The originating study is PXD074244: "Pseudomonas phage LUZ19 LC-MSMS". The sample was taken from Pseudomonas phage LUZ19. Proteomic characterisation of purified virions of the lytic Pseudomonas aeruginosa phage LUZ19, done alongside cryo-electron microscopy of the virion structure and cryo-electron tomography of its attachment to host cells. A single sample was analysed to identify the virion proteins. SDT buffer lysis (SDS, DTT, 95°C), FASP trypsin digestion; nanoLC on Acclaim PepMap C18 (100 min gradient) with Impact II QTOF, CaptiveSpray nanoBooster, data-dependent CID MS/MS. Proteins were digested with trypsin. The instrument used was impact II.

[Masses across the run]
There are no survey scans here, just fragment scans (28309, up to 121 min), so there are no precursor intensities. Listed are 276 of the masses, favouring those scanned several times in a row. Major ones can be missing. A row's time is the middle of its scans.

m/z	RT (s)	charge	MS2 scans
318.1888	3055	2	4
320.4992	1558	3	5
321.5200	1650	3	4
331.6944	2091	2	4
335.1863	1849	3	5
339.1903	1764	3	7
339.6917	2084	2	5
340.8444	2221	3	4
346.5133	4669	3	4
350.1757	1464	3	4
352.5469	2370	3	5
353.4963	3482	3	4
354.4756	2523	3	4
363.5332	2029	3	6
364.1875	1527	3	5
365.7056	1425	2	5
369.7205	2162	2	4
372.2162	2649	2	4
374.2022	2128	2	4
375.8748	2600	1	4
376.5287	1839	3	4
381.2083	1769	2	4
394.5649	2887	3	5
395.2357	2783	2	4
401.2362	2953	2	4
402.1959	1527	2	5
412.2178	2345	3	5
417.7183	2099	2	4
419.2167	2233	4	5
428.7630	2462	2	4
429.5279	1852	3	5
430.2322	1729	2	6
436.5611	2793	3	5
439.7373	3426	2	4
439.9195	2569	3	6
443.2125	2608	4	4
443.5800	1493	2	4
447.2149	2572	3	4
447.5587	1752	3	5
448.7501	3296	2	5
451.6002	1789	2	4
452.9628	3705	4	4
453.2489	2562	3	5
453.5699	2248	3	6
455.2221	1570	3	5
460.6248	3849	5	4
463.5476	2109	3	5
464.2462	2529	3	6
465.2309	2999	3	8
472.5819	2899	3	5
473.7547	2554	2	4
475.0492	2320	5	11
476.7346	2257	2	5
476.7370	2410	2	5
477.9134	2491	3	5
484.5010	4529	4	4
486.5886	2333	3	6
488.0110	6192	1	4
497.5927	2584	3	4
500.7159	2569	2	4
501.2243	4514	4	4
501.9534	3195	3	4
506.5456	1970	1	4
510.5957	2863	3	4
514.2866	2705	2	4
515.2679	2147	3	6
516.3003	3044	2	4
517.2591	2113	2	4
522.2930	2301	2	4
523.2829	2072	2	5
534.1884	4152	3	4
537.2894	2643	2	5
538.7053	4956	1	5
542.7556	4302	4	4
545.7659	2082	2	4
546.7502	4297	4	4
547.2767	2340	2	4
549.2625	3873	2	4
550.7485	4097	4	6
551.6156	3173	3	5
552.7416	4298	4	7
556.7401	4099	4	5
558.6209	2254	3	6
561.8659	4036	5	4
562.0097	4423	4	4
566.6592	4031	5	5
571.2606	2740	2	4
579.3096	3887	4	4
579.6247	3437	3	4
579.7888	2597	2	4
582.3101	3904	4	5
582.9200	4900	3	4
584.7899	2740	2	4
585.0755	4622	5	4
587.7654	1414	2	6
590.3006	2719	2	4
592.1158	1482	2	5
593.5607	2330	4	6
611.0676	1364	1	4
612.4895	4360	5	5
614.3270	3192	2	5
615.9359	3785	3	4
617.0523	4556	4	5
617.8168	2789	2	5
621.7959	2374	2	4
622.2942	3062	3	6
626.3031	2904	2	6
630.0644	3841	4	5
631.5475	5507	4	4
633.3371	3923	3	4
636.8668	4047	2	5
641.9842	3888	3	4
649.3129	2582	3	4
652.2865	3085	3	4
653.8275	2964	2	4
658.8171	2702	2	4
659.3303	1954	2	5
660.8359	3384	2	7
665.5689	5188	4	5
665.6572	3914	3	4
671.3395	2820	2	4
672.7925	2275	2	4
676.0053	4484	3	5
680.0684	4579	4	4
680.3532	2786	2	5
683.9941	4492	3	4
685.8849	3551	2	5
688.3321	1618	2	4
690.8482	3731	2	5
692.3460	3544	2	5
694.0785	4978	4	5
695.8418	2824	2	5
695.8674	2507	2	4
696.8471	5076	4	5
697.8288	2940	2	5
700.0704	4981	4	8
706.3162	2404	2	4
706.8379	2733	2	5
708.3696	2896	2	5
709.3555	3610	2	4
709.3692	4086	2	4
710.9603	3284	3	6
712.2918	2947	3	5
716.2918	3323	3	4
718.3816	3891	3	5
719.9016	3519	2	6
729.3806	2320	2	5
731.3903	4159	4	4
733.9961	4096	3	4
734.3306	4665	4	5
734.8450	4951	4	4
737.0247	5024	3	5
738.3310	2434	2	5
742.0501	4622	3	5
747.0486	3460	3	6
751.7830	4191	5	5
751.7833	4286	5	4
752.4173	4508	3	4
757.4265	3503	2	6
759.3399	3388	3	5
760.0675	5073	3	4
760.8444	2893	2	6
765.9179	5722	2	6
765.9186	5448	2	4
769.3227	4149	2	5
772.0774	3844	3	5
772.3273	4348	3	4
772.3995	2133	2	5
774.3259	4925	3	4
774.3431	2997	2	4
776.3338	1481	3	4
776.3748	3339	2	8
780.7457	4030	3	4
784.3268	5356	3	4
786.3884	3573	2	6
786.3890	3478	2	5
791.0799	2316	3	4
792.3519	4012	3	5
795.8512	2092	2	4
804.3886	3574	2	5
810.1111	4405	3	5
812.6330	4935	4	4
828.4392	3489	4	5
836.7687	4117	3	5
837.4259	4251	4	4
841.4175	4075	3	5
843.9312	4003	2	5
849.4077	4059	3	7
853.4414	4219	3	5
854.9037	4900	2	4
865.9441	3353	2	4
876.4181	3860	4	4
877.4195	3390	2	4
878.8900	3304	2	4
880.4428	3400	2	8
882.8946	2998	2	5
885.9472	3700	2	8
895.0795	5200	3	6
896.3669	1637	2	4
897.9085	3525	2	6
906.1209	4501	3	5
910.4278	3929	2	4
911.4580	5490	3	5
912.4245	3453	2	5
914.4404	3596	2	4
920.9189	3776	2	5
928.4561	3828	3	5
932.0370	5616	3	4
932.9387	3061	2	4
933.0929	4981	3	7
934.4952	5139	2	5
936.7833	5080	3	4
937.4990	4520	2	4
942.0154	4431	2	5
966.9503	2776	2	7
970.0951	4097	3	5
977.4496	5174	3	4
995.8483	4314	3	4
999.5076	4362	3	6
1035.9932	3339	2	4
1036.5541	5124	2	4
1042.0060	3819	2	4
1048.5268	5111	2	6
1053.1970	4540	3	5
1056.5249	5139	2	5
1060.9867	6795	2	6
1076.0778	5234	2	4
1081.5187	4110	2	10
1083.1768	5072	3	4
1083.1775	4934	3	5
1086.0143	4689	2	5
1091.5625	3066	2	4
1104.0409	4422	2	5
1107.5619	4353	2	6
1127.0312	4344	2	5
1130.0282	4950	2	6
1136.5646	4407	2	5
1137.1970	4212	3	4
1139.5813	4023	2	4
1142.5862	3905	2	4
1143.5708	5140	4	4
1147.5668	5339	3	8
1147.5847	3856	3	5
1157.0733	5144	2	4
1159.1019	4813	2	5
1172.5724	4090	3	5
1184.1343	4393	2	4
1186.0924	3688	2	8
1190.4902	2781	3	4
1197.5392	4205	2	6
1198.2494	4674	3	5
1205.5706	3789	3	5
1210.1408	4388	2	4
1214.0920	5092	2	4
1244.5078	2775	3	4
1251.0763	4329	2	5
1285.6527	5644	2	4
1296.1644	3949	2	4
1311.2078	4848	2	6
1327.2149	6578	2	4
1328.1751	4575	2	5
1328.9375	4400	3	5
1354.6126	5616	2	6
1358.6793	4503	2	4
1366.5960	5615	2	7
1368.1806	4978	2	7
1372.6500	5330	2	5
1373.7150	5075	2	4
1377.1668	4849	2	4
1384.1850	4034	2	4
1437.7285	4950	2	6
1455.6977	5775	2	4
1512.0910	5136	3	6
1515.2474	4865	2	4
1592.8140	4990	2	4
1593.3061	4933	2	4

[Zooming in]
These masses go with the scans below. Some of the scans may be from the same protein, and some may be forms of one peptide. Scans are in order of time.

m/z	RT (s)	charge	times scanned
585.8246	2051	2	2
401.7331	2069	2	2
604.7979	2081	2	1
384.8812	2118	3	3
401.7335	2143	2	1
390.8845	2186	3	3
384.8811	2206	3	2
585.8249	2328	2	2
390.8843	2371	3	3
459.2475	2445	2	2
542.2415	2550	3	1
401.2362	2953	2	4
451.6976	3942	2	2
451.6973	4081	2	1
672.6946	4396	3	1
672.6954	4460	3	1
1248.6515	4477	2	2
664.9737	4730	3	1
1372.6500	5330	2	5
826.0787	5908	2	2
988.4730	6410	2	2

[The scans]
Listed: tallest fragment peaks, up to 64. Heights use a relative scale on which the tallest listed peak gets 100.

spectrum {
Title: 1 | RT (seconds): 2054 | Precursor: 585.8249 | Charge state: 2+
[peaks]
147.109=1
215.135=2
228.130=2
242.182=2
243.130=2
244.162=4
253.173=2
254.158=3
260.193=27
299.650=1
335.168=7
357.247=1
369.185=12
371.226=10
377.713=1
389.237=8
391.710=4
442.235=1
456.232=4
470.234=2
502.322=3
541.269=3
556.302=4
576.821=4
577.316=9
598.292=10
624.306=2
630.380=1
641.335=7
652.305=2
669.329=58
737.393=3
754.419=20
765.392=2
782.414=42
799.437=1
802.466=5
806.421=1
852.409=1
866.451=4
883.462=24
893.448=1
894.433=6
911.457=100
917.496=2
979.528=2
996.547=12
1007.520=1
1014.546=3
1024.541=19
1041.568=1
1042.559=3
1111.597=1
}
Assignment: RPDTAGAIELK
Est. probability: 99%
Other possibilities: none in contention
Annotated peaks:
ion	m/z
b2	254.158
y2	260.193
b6²⁺	299.650
b7²⁺	335.168
b3	369.185
y3-H2O	371.226
y3	389.237
b8²⁺	391.710
b9²⁺	456.232
b4	470.234
y4	502.322
b5	541.269
p-H2O²⁺	576.821
p-NH3²⁺	577.316
b6	598.292
y6	630.380
a7	641.335
b7-NH3	652.305
b7	669.329
a8	754.419
b8-NH3	765.392
b8	782.414
y8	802.466
a9	883.462
b9-H2O	893.448
b9-NH3	894.433
b9	911.457
y9	917.496
a10	996.547
b10-NH3	1007.520
y10	1014.546
b10	1024.541

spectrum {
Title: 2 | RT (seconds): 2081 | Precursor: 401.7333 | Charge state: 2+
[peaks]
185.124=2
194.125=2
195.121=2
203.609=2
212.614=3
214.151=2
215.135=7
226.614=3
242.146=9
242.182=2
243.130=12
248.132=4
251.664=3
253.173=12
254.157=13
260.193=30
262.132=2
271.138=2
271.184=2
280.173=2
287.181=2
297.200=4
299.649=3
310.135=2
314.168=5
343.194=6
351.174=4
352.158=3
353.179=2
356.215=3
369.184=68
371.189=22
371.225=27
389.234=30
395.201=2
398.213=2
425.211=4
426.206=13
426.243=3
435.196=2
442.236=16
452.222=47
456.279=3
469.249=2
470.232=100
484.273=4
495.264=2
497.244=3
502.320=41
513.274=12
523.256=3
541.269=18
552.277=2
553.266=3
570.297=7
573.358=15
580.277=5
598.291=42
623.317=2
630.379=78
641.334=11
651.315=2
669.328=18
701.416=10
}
Relative to scan 1, this peptide measures about 368.18 Da lighter. Shared peaks include that scan's y2, y3, y4 and y6.
Assignment: TAGAIELK
Est. probability: 99%
Other possibilities: none in contention
Annotated peaks:
ion	m/z
y4²⁺	251.664
y2	260.193
y5²⁺	287.181
int AIE	314.168
int IEL	356.215
int GAIE	371.189
y3-H2O	371.225
y3	389.234
y4	502.320
y5	573.358
y6	630.379
y7	701.416

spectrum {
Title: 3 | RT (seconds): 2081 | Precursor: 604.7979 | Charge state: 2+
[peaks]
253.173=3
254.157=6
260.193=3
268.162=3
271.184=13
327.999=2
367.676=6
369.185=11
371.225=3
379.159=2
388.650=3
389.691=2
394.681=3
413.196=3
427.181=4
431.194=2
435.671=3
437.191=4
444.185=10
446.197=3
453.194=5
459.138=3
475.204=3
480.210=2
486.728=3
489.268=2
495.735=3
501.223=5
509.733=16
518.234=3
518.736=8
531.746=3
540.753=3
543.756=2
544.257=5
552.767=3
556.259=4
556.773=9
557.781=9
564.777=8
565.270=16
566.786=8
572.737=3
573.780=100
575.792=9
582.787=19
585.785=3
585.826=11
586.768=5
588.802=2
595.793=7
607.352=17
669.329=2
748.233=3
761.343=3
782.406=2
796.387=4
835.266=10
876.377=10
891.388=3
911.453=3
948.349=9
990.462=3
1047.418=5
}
Assignment: RPDTAGAIELK with a calcium ion in place of two protons (+37.947 Da); the site is not settled
Est. probability: 40%
Other possibilities: none in contention
Annotated peaks:
ion	m/z
b2	254.157
y2	260.193
b3	369.185
y3	427.181
b9²⁺	475.204
y10-NH3²⁺	518.234
b10²⁺	531.746
p-H2O²⁺	595.793
b7	669.329
b8	782.406

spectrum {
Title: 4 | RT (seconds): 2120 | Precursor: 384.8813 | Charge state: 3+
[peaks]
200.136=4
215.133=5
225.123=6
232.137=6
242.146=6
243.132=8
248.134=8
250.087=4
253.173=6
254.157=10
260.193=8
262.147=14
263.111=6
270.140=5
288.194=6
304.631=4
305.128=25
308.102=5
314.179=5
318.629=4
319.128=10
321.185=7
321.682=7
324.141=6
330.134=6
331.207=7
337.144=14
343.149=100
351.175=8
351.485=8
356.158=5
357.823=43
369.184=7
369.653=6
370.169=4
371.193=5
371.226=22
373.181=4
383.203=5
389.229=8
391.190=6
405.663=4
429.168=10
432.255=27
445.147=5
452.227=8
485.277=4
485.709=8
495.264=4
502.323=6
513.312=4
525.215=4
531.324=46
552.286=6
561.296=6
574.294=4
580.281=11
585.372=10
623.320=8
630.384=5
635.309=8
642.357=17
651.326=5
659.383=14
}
Assignment: RPD(-18.01)TAGAIELK
Est. probability: 25%
Other possibilities: RPDT(-18.01)AGAIELK, 10%
Annotated peaks (top candidate):
ion	m/z
b2	254.157
y2	260.193
b3	351.175
y3-H2O	371.226
b4	452.227
b10-NH3²⁺	495.264
y4	502.323
a6	552.286
b6	580.281
a7	623.320
y6	630.384
b7	651.326

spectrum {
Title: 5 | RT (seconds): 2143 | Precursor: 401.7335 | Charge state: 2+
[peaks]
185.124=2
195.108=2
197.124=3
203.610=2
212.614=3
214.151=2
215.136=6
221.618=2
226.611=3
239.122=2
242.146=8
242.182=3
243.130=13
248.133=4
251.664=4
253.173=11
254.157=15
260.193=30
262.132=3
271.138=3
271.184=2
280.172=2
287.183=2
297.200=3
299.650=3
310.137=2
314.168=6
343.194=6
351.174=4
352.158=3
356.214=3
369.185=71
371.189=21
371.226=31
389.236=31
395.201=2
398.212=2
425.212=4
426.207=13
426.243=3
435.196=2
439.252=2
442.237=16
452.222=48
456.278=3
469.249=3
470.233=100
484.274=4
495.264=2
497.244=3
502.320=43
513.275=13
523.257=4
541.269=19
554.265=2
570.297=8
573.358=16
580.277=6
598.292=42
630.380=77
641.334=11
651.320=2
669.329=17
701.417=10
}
The same precursor as scan 2. Shared peaks include scan 2's y2, y3, y4, y4²⁺, y5, y5²⁺, y6 and y7.
Assignment: TAGAIELK
Est. probability: 99%
Other possibilities: none in contention
Annotated peaks:
ion	m/z
y4²⁺	251.664
y2	260.193
y5²⁺	287.183
int AIE	314.168
int IEL	356.214
int GAIE	371.189
y3-H2O	371.226
y3	389.236
y4	502.320
y5	573.358
y6	630.380
y7	701.417

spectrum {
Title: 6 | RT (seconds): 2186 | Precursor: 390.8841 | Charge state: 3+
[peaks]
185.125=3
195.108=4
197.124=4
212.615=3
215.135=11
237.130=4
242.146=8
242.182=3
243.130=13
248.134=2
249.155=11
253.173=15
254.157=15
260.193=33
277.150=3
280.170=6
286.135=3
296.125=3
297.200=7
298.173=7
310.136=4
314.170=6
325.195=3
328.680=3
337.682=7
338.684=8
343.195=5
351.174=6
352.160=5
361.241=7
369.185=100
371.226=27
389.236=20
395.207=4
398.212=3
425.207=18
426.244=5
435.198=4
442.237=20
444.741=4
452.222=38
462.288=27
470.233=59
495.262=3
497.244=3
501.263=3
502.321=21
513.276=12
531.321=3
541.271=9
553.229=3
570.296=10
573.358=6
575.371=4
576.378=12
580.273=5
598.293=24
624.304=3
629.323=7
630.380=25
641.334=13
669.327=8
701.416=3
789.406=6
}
Same neutral mass as scan 1, in a different charge state, but 2 min later. The peaks in common include that scan's b4, b5, b6, b7, y2, y3, y4 and y6.
Assignment: RPDTAGAIELK
Est. probability: 99%
Other possibilities: none in contention
Annotated peaks:
ion	m/z
b2-NH3	237.130
b2	254.157
y2	260.193
int AIE	314.170
b3-H2O	351.174
b3-NH3	352.160
b3	369.185
y3-H2O	371.226
y3	389.236
a4	442.237
b4-H2O	452.222
b4	470.233
y4	502.321
a5	513.276
b5	541.271
a6	570.296
y5	573.358
b6-H2O	580.273
b6	598.293
y6	630.380
a7	641.334
b7	669.327
y7	701.416

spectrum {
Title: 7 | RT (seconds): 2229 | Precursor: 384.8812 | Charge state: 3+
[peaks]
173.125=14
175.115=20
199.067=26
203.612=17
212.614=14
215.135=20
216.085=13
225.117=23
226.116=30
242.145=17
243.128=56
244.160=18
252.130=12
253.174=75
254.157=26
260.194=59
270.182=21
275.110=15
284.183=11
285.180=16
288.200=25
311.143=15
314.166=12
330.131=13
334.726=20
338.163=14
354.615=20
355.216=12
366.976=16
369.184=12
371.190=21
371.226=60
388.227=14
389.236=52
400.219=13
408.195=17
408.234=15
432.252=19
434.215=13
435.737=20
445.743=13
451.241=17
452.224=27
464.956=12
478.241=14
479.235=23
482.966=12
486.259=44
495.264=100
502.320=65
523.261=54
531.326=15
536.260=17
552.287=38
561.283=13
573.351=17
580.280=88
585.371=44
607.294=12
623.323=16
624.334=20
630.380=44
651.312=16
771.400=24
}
Compared with scan 6, this peptide measures about 18.01 Da lighter. The peaks in common include scan 6's b2, b3, y2, y3, y4, y5 and y6. Shifted by that mass: that scan's b4 to 452.224, b5 to 523.261, b6 to 580.280, b7 to 651.312.
Assignment: RPDT(-18.01)AGAIELK
Est. probability: 80%
Other possibilities: RPD(-18.01)TAGAIELK, 5%
Annotated peaks (top candidate):
ion	m/z
int GAI	242.145
b2	254.157
y2	260.194
int AIE	314.166
b3	369.184
int GAIE	371.190
y3-H2O	371.226
y3	389.236
b4-H2O	434.215
b4	452.224
b10-NH3²⁺	495.264
y4	502.320
b5	523.261
a6	552.287
y5	573.351
b6	580.280
a7	623.323
y6	630.380
b7	651.312

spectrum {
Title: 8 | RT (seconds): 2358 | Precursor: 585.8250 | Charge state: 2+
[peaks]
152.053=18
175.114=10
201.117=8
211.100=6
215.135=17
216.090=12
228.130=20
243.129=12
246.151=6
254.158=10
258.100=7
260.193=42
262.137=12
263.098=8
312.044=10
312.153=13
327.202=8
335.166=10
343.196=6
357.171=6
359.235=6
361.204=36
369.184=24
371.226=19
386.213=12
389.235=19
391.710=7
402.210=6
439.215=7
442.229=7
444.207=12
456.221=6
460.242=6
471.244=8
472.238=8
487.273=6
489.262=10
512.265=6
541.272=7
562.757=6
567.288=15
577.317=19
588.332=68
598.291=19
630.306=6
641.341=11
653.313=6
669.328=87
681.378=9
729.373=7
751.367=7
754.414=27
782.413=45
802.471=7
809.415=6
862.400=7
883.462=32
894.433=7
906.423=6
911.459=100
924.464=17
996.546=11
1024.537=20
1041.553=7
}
The same precursor as scan 1, but 5 min later. The peaks in common include that scan's b7²⁺, b8, b8²⁺, b9, b10, y2, y3 and y8.
Assignment: RPDTAGAIELK
Est. probability: 99%
Other possibilities: none in contention
Annotated peaks:
ion	m/z
b2	254.158
y2	260.193
b5-H2O²⁺	262.137
b7²⁺	335.166
b3	369.184
y3-H2O	371.226
y3	389.235
b8²⁺	391.710
b5	541.272
p-NH3²⁺	577.317
b6	598.291
b7	669.328
a8	754.414
b8	782.413
y8	802.471
a9	883.462
b9-NH3	894.433
b9	911.459
y10-H2O	996.546
b10	1024.537

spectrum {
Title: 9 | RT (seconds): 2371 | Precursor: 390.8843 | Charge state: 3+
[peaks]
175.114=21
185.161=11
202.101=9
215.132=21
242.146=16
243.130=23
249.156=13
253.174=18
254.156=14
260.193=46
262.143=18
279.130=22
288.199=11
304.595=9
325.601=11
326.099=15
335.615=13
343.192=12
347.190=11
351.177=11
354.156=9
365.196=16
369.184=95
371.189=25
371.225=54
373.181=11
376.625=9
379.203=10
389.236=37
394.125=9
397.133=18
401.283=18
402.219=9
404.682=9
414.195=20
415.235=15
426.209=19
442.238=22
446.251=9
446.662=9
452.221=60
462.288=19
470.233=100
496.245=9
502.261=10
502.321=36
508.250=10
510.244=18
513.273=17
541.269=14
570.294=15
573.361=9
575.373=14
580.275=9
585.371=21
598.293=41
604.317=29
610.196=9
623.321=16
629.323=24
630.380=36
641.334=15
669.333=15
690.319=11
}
Same precursor as scan 6, but 3 min later. Recurring here: scan 6's b5, b6, b7, y2, y3, y4, y5 and y6.
Assignment: RPDTAGAIELK
Est. probability: 99%
Other possibilities: none in contention
Annotated peaks:
ion	m/z
int GAI	242.146
b2	254.156
y2	260.193
b3-H2O	351.177
b3	369.184
int GAIE	371.189
y3-H2O	371.225
y3	389.236
a4	442.238
b4-H2O	452.221
b4	470.233
y4	502.321
a5	513.273
b5	541.269
a6	570.294
y5	573.361
b6-H2O	580.275
b6	598.293
y6	630.380
a7	641.334
b7	669.333

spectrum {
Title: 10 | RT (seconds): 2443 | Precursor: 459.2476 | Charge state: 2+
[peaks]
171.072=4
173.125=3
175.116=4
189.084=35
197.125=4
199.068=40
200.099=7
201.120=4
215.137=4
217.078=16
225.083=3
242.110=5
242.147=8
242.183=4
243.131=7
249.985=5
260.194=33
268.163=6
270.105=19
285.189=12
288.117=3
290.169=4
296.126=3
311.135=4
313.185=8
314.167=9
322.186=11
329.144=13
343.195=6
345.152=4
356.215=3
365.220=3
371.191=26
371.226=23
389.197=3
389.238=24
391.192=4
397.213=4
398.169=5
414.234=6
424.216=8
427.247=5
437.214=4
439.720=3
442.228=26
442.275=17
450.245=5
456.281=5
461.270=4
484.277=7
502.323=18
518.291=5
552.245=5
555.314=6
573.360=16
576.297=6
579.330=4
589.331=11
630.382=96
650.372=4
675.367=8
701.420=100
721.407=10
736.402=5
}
Compared with scan 5, this peptide measures about 115.03 Da heavier. The peaks in common include that scan's y2, y3, y4, y5, y6 and y7.
Assignment: DTAGAIELK
Est. probability: 99%
Other possibilities: none in contention
Annotated peaks:
ion	m/z
a2	189.084
b2-H2O	199.068
int IE-CO	215.137
b2	217.078
int GAI	242.147
y2-H2O	242.183
int IE	243.131
y2	260.194
b3-H2O	270.105
b3	288.117
int AGAI	313.185
int IEL	356.215
int GAIE	371.191
y3-H2O	371.226
y3	389.238
b5-H2O	398.169
p-H2O²⁺	450.245
y4	502.323
y5	573.360
y6	630.382
y7	701.420

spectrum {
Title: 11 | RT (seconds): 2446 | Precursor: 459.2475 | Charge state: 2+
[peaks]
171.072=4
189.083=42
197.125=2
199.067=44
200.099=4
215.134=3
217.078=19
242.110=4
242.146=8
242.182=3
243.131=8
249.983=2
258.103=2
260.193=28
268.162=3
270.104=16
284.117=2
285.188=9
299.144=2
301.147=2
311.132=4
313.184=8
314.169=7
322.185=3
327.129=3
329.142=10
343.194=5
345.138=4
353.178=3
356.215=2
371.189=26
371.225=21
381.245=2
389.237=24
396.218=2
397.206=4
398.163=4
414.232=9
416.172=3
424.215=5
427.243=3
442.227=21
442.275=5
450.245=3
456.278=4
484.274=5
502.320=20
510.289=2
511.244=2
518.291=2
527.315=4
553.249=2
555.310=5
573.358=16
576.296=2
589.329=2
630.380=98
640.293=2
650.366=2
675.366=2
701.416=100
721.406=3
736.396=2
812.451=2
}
Same precursor as scan 10 and at about the same time. Shared peaks include scan 10's b2, y2, y3, y4, y5, y6 and y7.
Assignment: DTAGAIELK
Est. probability: 99%
Other possibilities: none in contention
Annotated peaks:
ion	m/z
a2	189.083
b2-H2O	199.067
b2	217.078
int GAI	242.146
int IE	243.131
y2	260.193
b3-H2O	270.104
int TAGA	301.147
int AGAI	313.184
int AIE	314.169
b4-H2O	327.129
b4	345.138
int IEL	356.215
int GAIE	371.189
y3-H2O	371.225
y3	389.237
b5-H2O	398.163
b5	416.172
p-H2O²⁺	450.245
y4	502.320
b6-H2O	511.244
y5	573.358
y6	630.380
b7-H2O	640.293
y7	701.416

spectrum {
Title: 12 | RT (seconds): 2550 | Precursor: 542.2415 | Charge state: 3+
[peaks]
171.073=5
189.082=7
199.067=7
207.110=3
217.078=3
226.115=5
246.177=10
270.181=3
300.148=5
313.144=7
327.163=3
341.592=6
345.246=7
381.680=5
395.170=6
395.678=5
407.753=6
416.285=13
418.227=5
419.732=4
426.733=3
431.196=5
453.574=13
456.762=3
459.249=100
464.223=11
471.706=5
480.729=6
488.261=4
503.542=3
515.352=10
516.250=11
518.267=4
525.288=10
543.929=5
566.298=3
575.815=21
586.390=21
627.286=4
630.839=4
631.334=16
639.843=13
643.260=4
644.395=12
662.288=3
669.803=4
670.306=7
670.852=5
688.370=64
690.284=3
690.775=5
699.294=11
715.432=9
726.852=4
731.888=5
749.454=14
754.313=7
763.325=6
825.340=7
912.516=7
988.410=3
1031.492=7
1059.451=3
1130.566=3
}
Assignment: VQALEEANNDLENK, carrying a calcium ion in place of two protons (+37.947 Da) at an undetermined site
Est. probability: 40%
Other possibilities: none in contention
Annotated peaks:
ion	m/z
y12-H2O²⁺	690.284
y12-NH3²⁺	690.775
y12²⁺	699.294
y13-H2O²⁺	754.313
y13²⁺	763.325

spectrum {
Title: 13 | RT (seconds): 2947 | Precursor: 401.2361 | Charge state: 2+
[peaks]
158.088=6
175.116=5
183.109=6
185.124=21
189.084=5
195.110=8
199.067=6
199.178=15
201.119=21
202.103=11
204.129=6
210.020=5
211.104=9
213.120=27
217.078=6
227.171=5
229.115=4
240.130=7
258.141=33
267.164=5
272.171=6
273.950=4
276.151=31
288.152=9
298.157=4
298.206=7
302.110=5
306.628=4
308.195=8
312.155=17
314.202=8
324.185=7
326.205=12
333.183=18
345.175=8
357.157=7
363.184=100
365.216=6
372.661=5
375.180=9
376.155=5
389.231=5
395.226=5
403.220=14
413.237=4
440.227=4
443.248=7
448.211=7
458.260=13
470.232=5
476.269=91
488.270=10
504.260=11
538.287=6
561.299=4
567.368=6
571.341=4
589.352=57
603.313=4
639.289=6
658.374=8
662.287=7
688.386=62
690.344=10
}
Assignment: not identified

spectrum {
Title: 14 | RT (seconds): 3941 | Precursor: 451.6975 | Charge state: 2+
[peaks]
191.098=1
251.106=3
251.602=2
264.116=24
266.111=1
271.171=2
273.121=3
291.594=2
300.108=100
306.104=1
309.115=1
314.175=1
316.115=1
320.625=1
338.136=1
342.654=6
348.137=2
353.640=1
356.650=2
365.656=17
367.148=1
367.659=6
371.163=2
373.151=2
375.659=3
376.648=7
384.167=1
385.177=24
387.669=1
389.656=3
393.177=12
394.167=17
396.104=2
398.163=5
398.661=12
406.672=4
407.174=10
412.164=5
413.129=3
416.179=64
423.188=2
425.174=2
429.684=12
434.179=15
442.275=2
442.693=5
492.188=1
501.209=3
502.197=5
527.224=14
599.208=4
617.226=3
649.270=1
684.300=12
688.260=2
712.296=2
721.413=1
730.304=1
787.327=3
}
Assignment: GIGAFDITA, carrying a calcium ion in place of two protons (+37.947 Da) at an undetermined site
Est. probability: 40%
Other possibilities: none in contention
Annotated peaks:
ion	m/z
p-H2O²⁺	442.693
b6	599.208
a7	684.300
b7	712.296

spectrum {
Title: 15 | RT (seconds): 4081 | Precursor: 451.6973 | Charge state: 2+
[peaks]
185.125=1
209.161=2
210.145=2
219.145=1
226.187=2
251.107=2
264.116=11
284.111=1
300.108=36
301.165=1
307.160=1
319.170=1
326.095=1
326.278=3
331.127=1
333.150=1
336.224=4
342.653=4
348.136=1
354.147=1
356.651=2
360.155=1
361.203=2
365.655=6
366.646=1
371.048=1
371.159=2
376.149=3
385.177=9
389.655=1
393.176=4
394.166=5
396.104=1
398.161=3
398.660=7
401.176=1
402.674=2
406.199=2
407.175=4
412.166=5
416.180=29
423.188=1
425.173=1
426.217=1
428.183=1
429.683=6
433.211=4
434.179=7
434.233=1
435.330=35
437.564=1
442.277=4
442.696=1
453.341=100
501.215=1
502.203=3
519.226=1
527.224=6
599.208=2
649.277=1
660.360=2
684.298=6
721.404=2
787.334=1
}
Assignment: GIGAFDITA and a calcium ion in place of two protons (+37.947 Da), position not fixed by the fragments
Est. probability: 35%
Other possibilities: none in contention
Annotated peaks:
ion	m/z
p-H2O²⁺	442.696
b6	599.208

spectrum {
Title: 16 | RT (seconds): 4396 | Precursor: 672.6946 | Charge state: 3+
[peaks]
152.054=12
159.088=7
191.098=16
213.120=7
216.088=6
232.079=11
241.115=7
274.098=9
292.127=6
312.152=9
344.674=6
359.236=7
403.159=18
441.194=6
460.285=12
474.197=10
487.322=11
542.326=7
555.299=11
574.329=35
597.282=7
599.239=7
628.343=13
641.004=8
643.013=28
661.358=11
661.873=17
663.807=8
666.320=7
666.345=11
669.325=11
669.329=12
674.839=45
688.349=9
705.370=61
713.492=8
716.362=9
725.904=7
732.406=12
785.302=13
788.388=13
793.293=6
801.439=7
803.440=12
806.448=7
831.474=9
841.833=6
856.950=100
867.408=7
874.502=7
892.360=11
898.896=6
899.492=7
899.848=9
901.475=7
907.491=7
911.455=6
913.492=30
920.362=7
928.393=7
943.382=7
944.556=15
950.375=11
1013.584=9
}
Assignment: RPDTAGAIELKGIGAFDITA
Est. probability: 90%
Other possibilities: none in contention
Annotated peaks:
ion	m/z
b13²⁺	661.873
b7	669.329
b15²⁺	725.904
b17²⁺	856.950
b9	911.455
b18²⁺	913.492

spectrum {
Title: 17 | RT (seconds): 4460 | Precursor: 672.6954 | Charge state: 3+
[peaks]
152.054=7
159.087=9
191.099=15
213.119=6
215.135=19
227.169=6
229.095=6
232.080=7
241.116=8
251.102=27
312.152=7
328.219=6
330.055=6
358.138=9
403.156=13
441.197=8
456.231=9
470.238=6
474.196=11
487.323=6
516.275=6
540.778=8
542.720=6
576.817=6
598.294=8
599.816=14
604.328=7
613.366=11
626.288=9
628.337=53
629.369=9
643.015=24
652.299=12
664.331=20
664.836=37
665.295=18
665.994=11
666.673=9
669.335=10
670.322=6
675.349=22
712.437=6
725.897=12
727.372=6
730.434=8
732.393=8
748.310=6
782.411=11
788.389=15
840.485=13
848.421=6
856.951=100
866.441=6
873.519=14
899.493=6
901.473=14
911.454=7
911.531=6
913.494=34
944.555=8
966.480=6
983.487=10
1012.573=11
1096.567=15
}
The same precursor as scan 16. Recurring here: scan 16's b7, b9, b15²⁺, b17²⁺ and b18²⁺.
Assignment: RPDTAGAIELKGIGAFDITA
Est. probability: 90%
Other possibilities: none in contention
Annotated peaks:
ion	m/z
y2	191.099
b9²⁺	456.231
b4	470.238
b11²⁺	576.817
b6	598.294
b7-NH3	652.299
b7	669.335
b15²⁺	725.897
b8	782.411
b17²⁺	856.951
b9	911.454
b18²⁺	913.494

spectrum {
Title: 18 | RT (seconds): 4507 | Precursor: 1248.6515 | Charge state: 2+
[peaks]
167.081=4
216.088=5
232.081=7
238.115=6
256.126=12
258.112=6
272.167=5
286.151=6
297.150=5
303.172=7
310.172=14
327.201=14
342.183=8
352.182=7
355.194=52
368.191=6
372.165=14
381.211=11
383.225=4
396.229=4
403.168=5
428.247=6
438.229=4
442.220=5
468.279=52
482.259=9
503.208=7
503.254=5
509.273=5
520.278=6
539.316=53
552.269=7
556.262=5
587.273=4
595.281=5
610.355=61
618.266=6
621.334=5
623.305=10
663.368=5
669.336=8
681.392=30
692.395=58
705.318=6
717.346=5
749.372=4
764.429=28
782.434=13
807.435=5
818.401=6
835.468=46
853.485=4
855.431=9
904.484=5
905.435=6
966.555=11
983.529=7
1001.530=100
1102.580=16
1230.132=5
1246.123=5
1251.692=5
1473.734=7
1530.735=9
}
Assignment: unidentified

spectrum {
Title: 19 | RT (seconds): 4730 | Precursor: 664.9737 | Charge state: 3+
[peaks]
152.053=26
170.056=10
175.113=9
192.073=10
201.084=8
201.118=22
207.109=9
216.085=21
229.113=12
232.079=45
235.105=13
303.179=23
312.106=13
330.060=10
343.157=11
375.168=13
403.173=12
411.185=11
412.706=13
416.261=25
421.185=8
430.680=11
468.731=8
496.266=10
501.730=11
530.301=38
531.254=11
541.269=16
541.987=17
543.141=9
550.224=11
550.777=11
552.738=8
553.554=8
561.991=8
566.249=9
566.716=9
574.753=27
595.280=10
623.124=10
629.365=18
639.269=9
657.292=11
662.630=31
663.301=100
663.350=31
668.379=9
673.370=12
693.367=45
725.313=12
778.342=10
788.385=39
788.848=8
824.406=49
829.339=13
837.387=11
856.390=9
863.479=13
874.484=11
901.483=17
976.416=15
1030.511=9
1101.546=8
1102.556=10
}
Assignment: not identified

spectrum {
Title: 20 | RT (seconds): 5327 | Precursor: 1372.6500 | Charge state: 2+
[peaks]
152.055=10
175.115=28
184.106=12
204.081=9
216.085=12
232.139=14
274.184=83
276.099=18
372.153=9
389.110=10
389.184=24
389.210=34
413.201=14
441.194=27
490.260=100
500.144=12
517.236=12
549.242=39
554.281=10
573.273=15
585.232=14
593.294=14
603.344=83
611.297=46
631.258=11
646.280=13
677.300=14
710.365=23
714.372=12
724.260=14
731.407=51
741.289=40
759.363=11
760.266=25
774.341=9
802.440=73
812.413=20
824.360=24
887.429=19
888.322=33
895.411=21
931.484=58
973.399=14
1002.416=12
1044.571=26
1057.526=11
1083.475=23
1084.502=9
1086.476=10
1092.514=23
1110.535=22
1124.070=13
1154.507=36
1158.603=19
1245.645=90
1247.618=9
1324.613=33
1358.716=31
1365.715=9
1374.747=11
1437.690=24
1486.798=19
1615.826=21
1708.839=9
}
Assignment: YC(+47.98)GQLQM(+15.99)IQEQISNLEAQITDVR
Est. probability: 85%
Other possibilities: none in contention
Annotated peaks:
ion	m/z
y2	274.184
int QM(+15.99)	276.099
int LQM(+15.99)	389.184
y3	389.210
y4	490.260
b4	500.144
y5	603.344
y6-NH3	714.372
b6-NH3	724.260
y6	731.407
b6	741.289
y7	802.440
b7	888.322
y8	931.484
y9	1044.571
y18-H2O²⁺	1057.526
y10	1158.603
y11	1245.645
y12	1358.716
y13	1486.798
y14	1615.826

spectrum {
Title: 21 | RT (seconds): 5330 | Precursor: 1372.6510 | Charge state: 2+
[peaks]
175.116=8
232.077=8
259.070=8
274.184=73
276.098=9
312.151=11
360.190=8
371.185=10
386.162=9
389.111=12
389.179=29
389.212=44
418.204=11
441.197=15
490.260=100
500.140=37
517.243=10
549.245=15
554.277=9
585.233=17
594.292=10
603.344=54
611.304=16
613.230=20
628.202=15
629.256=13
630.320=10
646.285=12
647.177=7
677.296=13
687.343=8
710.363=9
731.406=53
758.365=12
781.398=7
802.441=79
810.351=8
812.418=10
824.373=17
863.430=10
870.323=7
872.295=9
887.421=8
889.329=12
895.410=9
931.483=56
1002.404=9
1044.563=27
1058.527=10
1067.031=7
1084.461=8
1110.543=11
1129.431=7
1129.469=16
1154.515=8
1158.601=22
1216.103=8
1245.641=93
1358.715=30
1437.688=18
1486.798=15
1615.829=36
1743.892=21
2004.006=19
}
Same precursor as scan 20 and at about the same time. Shared peaks include scan 20's y7, y8, y9, y10, y11, y12, y13 and y14.
Assignment: YC(+47.98)GQLQM(+15.99)IQEQISNLEAQITDVR
Est. probability: 85%
Other possibilities: none in contention
Annotated peaks:
ion	m/z
y1	175.116
y2	274.184
int QM(+15.99)	276.098
y3	389.212
y4	490.260
b4	500.140
int QLQM(+15.99)	517.243
a5	585.233
y5	603.344
b5	613.230
y6	731.406
y7	802.441
y15-H2O²⁺	863.430
b7-H2O	870.323
y8	931.483
y9	1044.563
b9	1129.469
y10	1158.601
y11	1245.641
y12	1358.715
y13	1486.798
y14	1615.829
y15	1743.892
y17	2004.006

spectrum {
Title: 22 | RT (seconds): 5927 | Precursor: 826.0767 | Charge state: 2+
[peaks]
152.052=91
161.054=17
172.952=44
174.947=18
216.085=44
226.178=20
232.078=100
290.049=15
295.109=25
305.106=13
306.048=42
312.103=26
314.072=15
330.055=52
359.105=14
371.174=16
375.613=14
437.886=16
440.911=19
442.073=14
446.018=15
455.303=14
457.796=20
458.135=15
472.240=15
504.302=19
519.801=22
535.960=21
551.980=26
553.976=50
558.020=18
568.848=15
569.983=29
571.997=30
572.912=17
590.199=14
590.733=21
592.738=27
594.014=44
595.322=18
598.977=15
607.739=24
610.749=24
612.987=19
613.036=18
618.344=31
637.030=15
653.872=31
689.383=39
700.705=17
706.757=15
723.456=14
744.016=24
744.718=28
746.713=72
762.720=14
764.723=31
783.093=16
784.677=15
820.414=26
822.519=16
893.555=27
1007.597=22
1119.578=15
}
Assignment: unassigned

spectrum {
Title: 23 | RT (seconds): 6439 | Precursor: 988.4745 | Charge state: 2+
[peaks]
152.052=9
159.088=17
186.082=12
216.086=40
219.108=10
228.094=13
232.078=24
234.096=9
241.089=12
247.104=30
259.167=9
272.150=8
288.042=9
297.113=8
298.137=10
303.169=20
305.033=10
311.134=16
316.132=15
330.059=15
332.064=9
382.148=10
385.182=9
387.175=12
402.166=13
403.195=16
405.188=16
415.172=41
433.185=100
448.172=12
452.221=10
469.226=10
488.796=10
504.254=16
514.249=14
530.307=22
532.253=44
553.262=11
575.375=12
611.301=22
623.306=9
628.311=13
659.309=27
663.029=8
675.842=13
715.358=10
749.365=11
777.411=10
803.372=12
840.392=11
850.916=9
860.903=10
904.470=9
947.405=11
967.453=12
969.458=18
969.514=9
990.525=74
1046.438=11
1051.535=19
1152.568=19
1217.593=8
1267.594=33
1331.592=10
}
Assignment: unidentified

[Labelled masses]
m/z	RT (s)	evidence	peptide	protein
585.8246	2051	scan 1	RPDTAGAIELK	gp32
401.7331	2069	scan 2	TAGAIELK	gp32
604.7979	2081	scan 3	RPDTAGAIELK plus a calcium ion in place of two protons (+37.947 Da), site not determined (only a guess)	gp32, if the peptide is right
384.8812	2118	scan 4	RPD(-18.01)TAGAIELK (only a guess)	gp32, if the peptide is right
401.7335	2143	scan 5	TAGAIELK	gp32
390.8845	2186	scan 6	RPDTAGAIELK	gp32
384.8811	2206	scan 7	RPDT(-18.01)AGAIELK (site uncertain)	gp32
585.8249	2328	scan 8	RPDTAGAIELK	gp32
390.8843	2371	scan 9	RPDTAGAIELK	gp32
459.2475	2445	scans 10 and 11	DTAGAIELK	gp32
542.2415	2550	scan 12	VQALEEANNDLENK and a calcium ion in place of two protons (+37.947 Da), position not fixed by the fragments (only a guess)	KRT9 of Homo sapiens (or a close relative), a contaminant, if the peptide is right
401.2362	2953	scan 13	not assigned	-
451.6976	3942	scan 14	GIGAFDITA + a calcium ion in place of two protons (+37.947 Da) (site open) (only a guess)	gp32, if the peptide is right
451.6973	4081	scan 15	GIGAFDITA, carrying a calcium ion in place of two protons (+37.947 Da) at an undetermined site (only a guess)	gp32, if the peptide is right
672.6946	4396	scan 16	RPDTAGAIELKGIGAFDITA	gp32
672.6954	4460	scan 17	RPDTAGAIELKGIGAFDITA	gp32
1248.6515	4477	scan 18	not assigned	-
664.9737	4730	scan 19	not assigned	-
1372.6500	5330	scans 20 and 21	YC(+47.98)GQLQM(+15.99)IQEQISNLEAQITDVR	KRT9 of Homo sapiens (or a close relative), a contaminant
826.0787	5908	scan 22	not assigned	-
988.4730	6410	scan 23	not assigned	-

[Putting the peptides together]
- Scans 1, 2, 5, 6, 7, 8, 9, 10, 11, 16 and 17: 4 peptides of Major capsid protein (gp32, A9J7B7). These scans cover residues 316-335 of its 335 residues. Scans 3, 4, 14 and 15 may belong here too.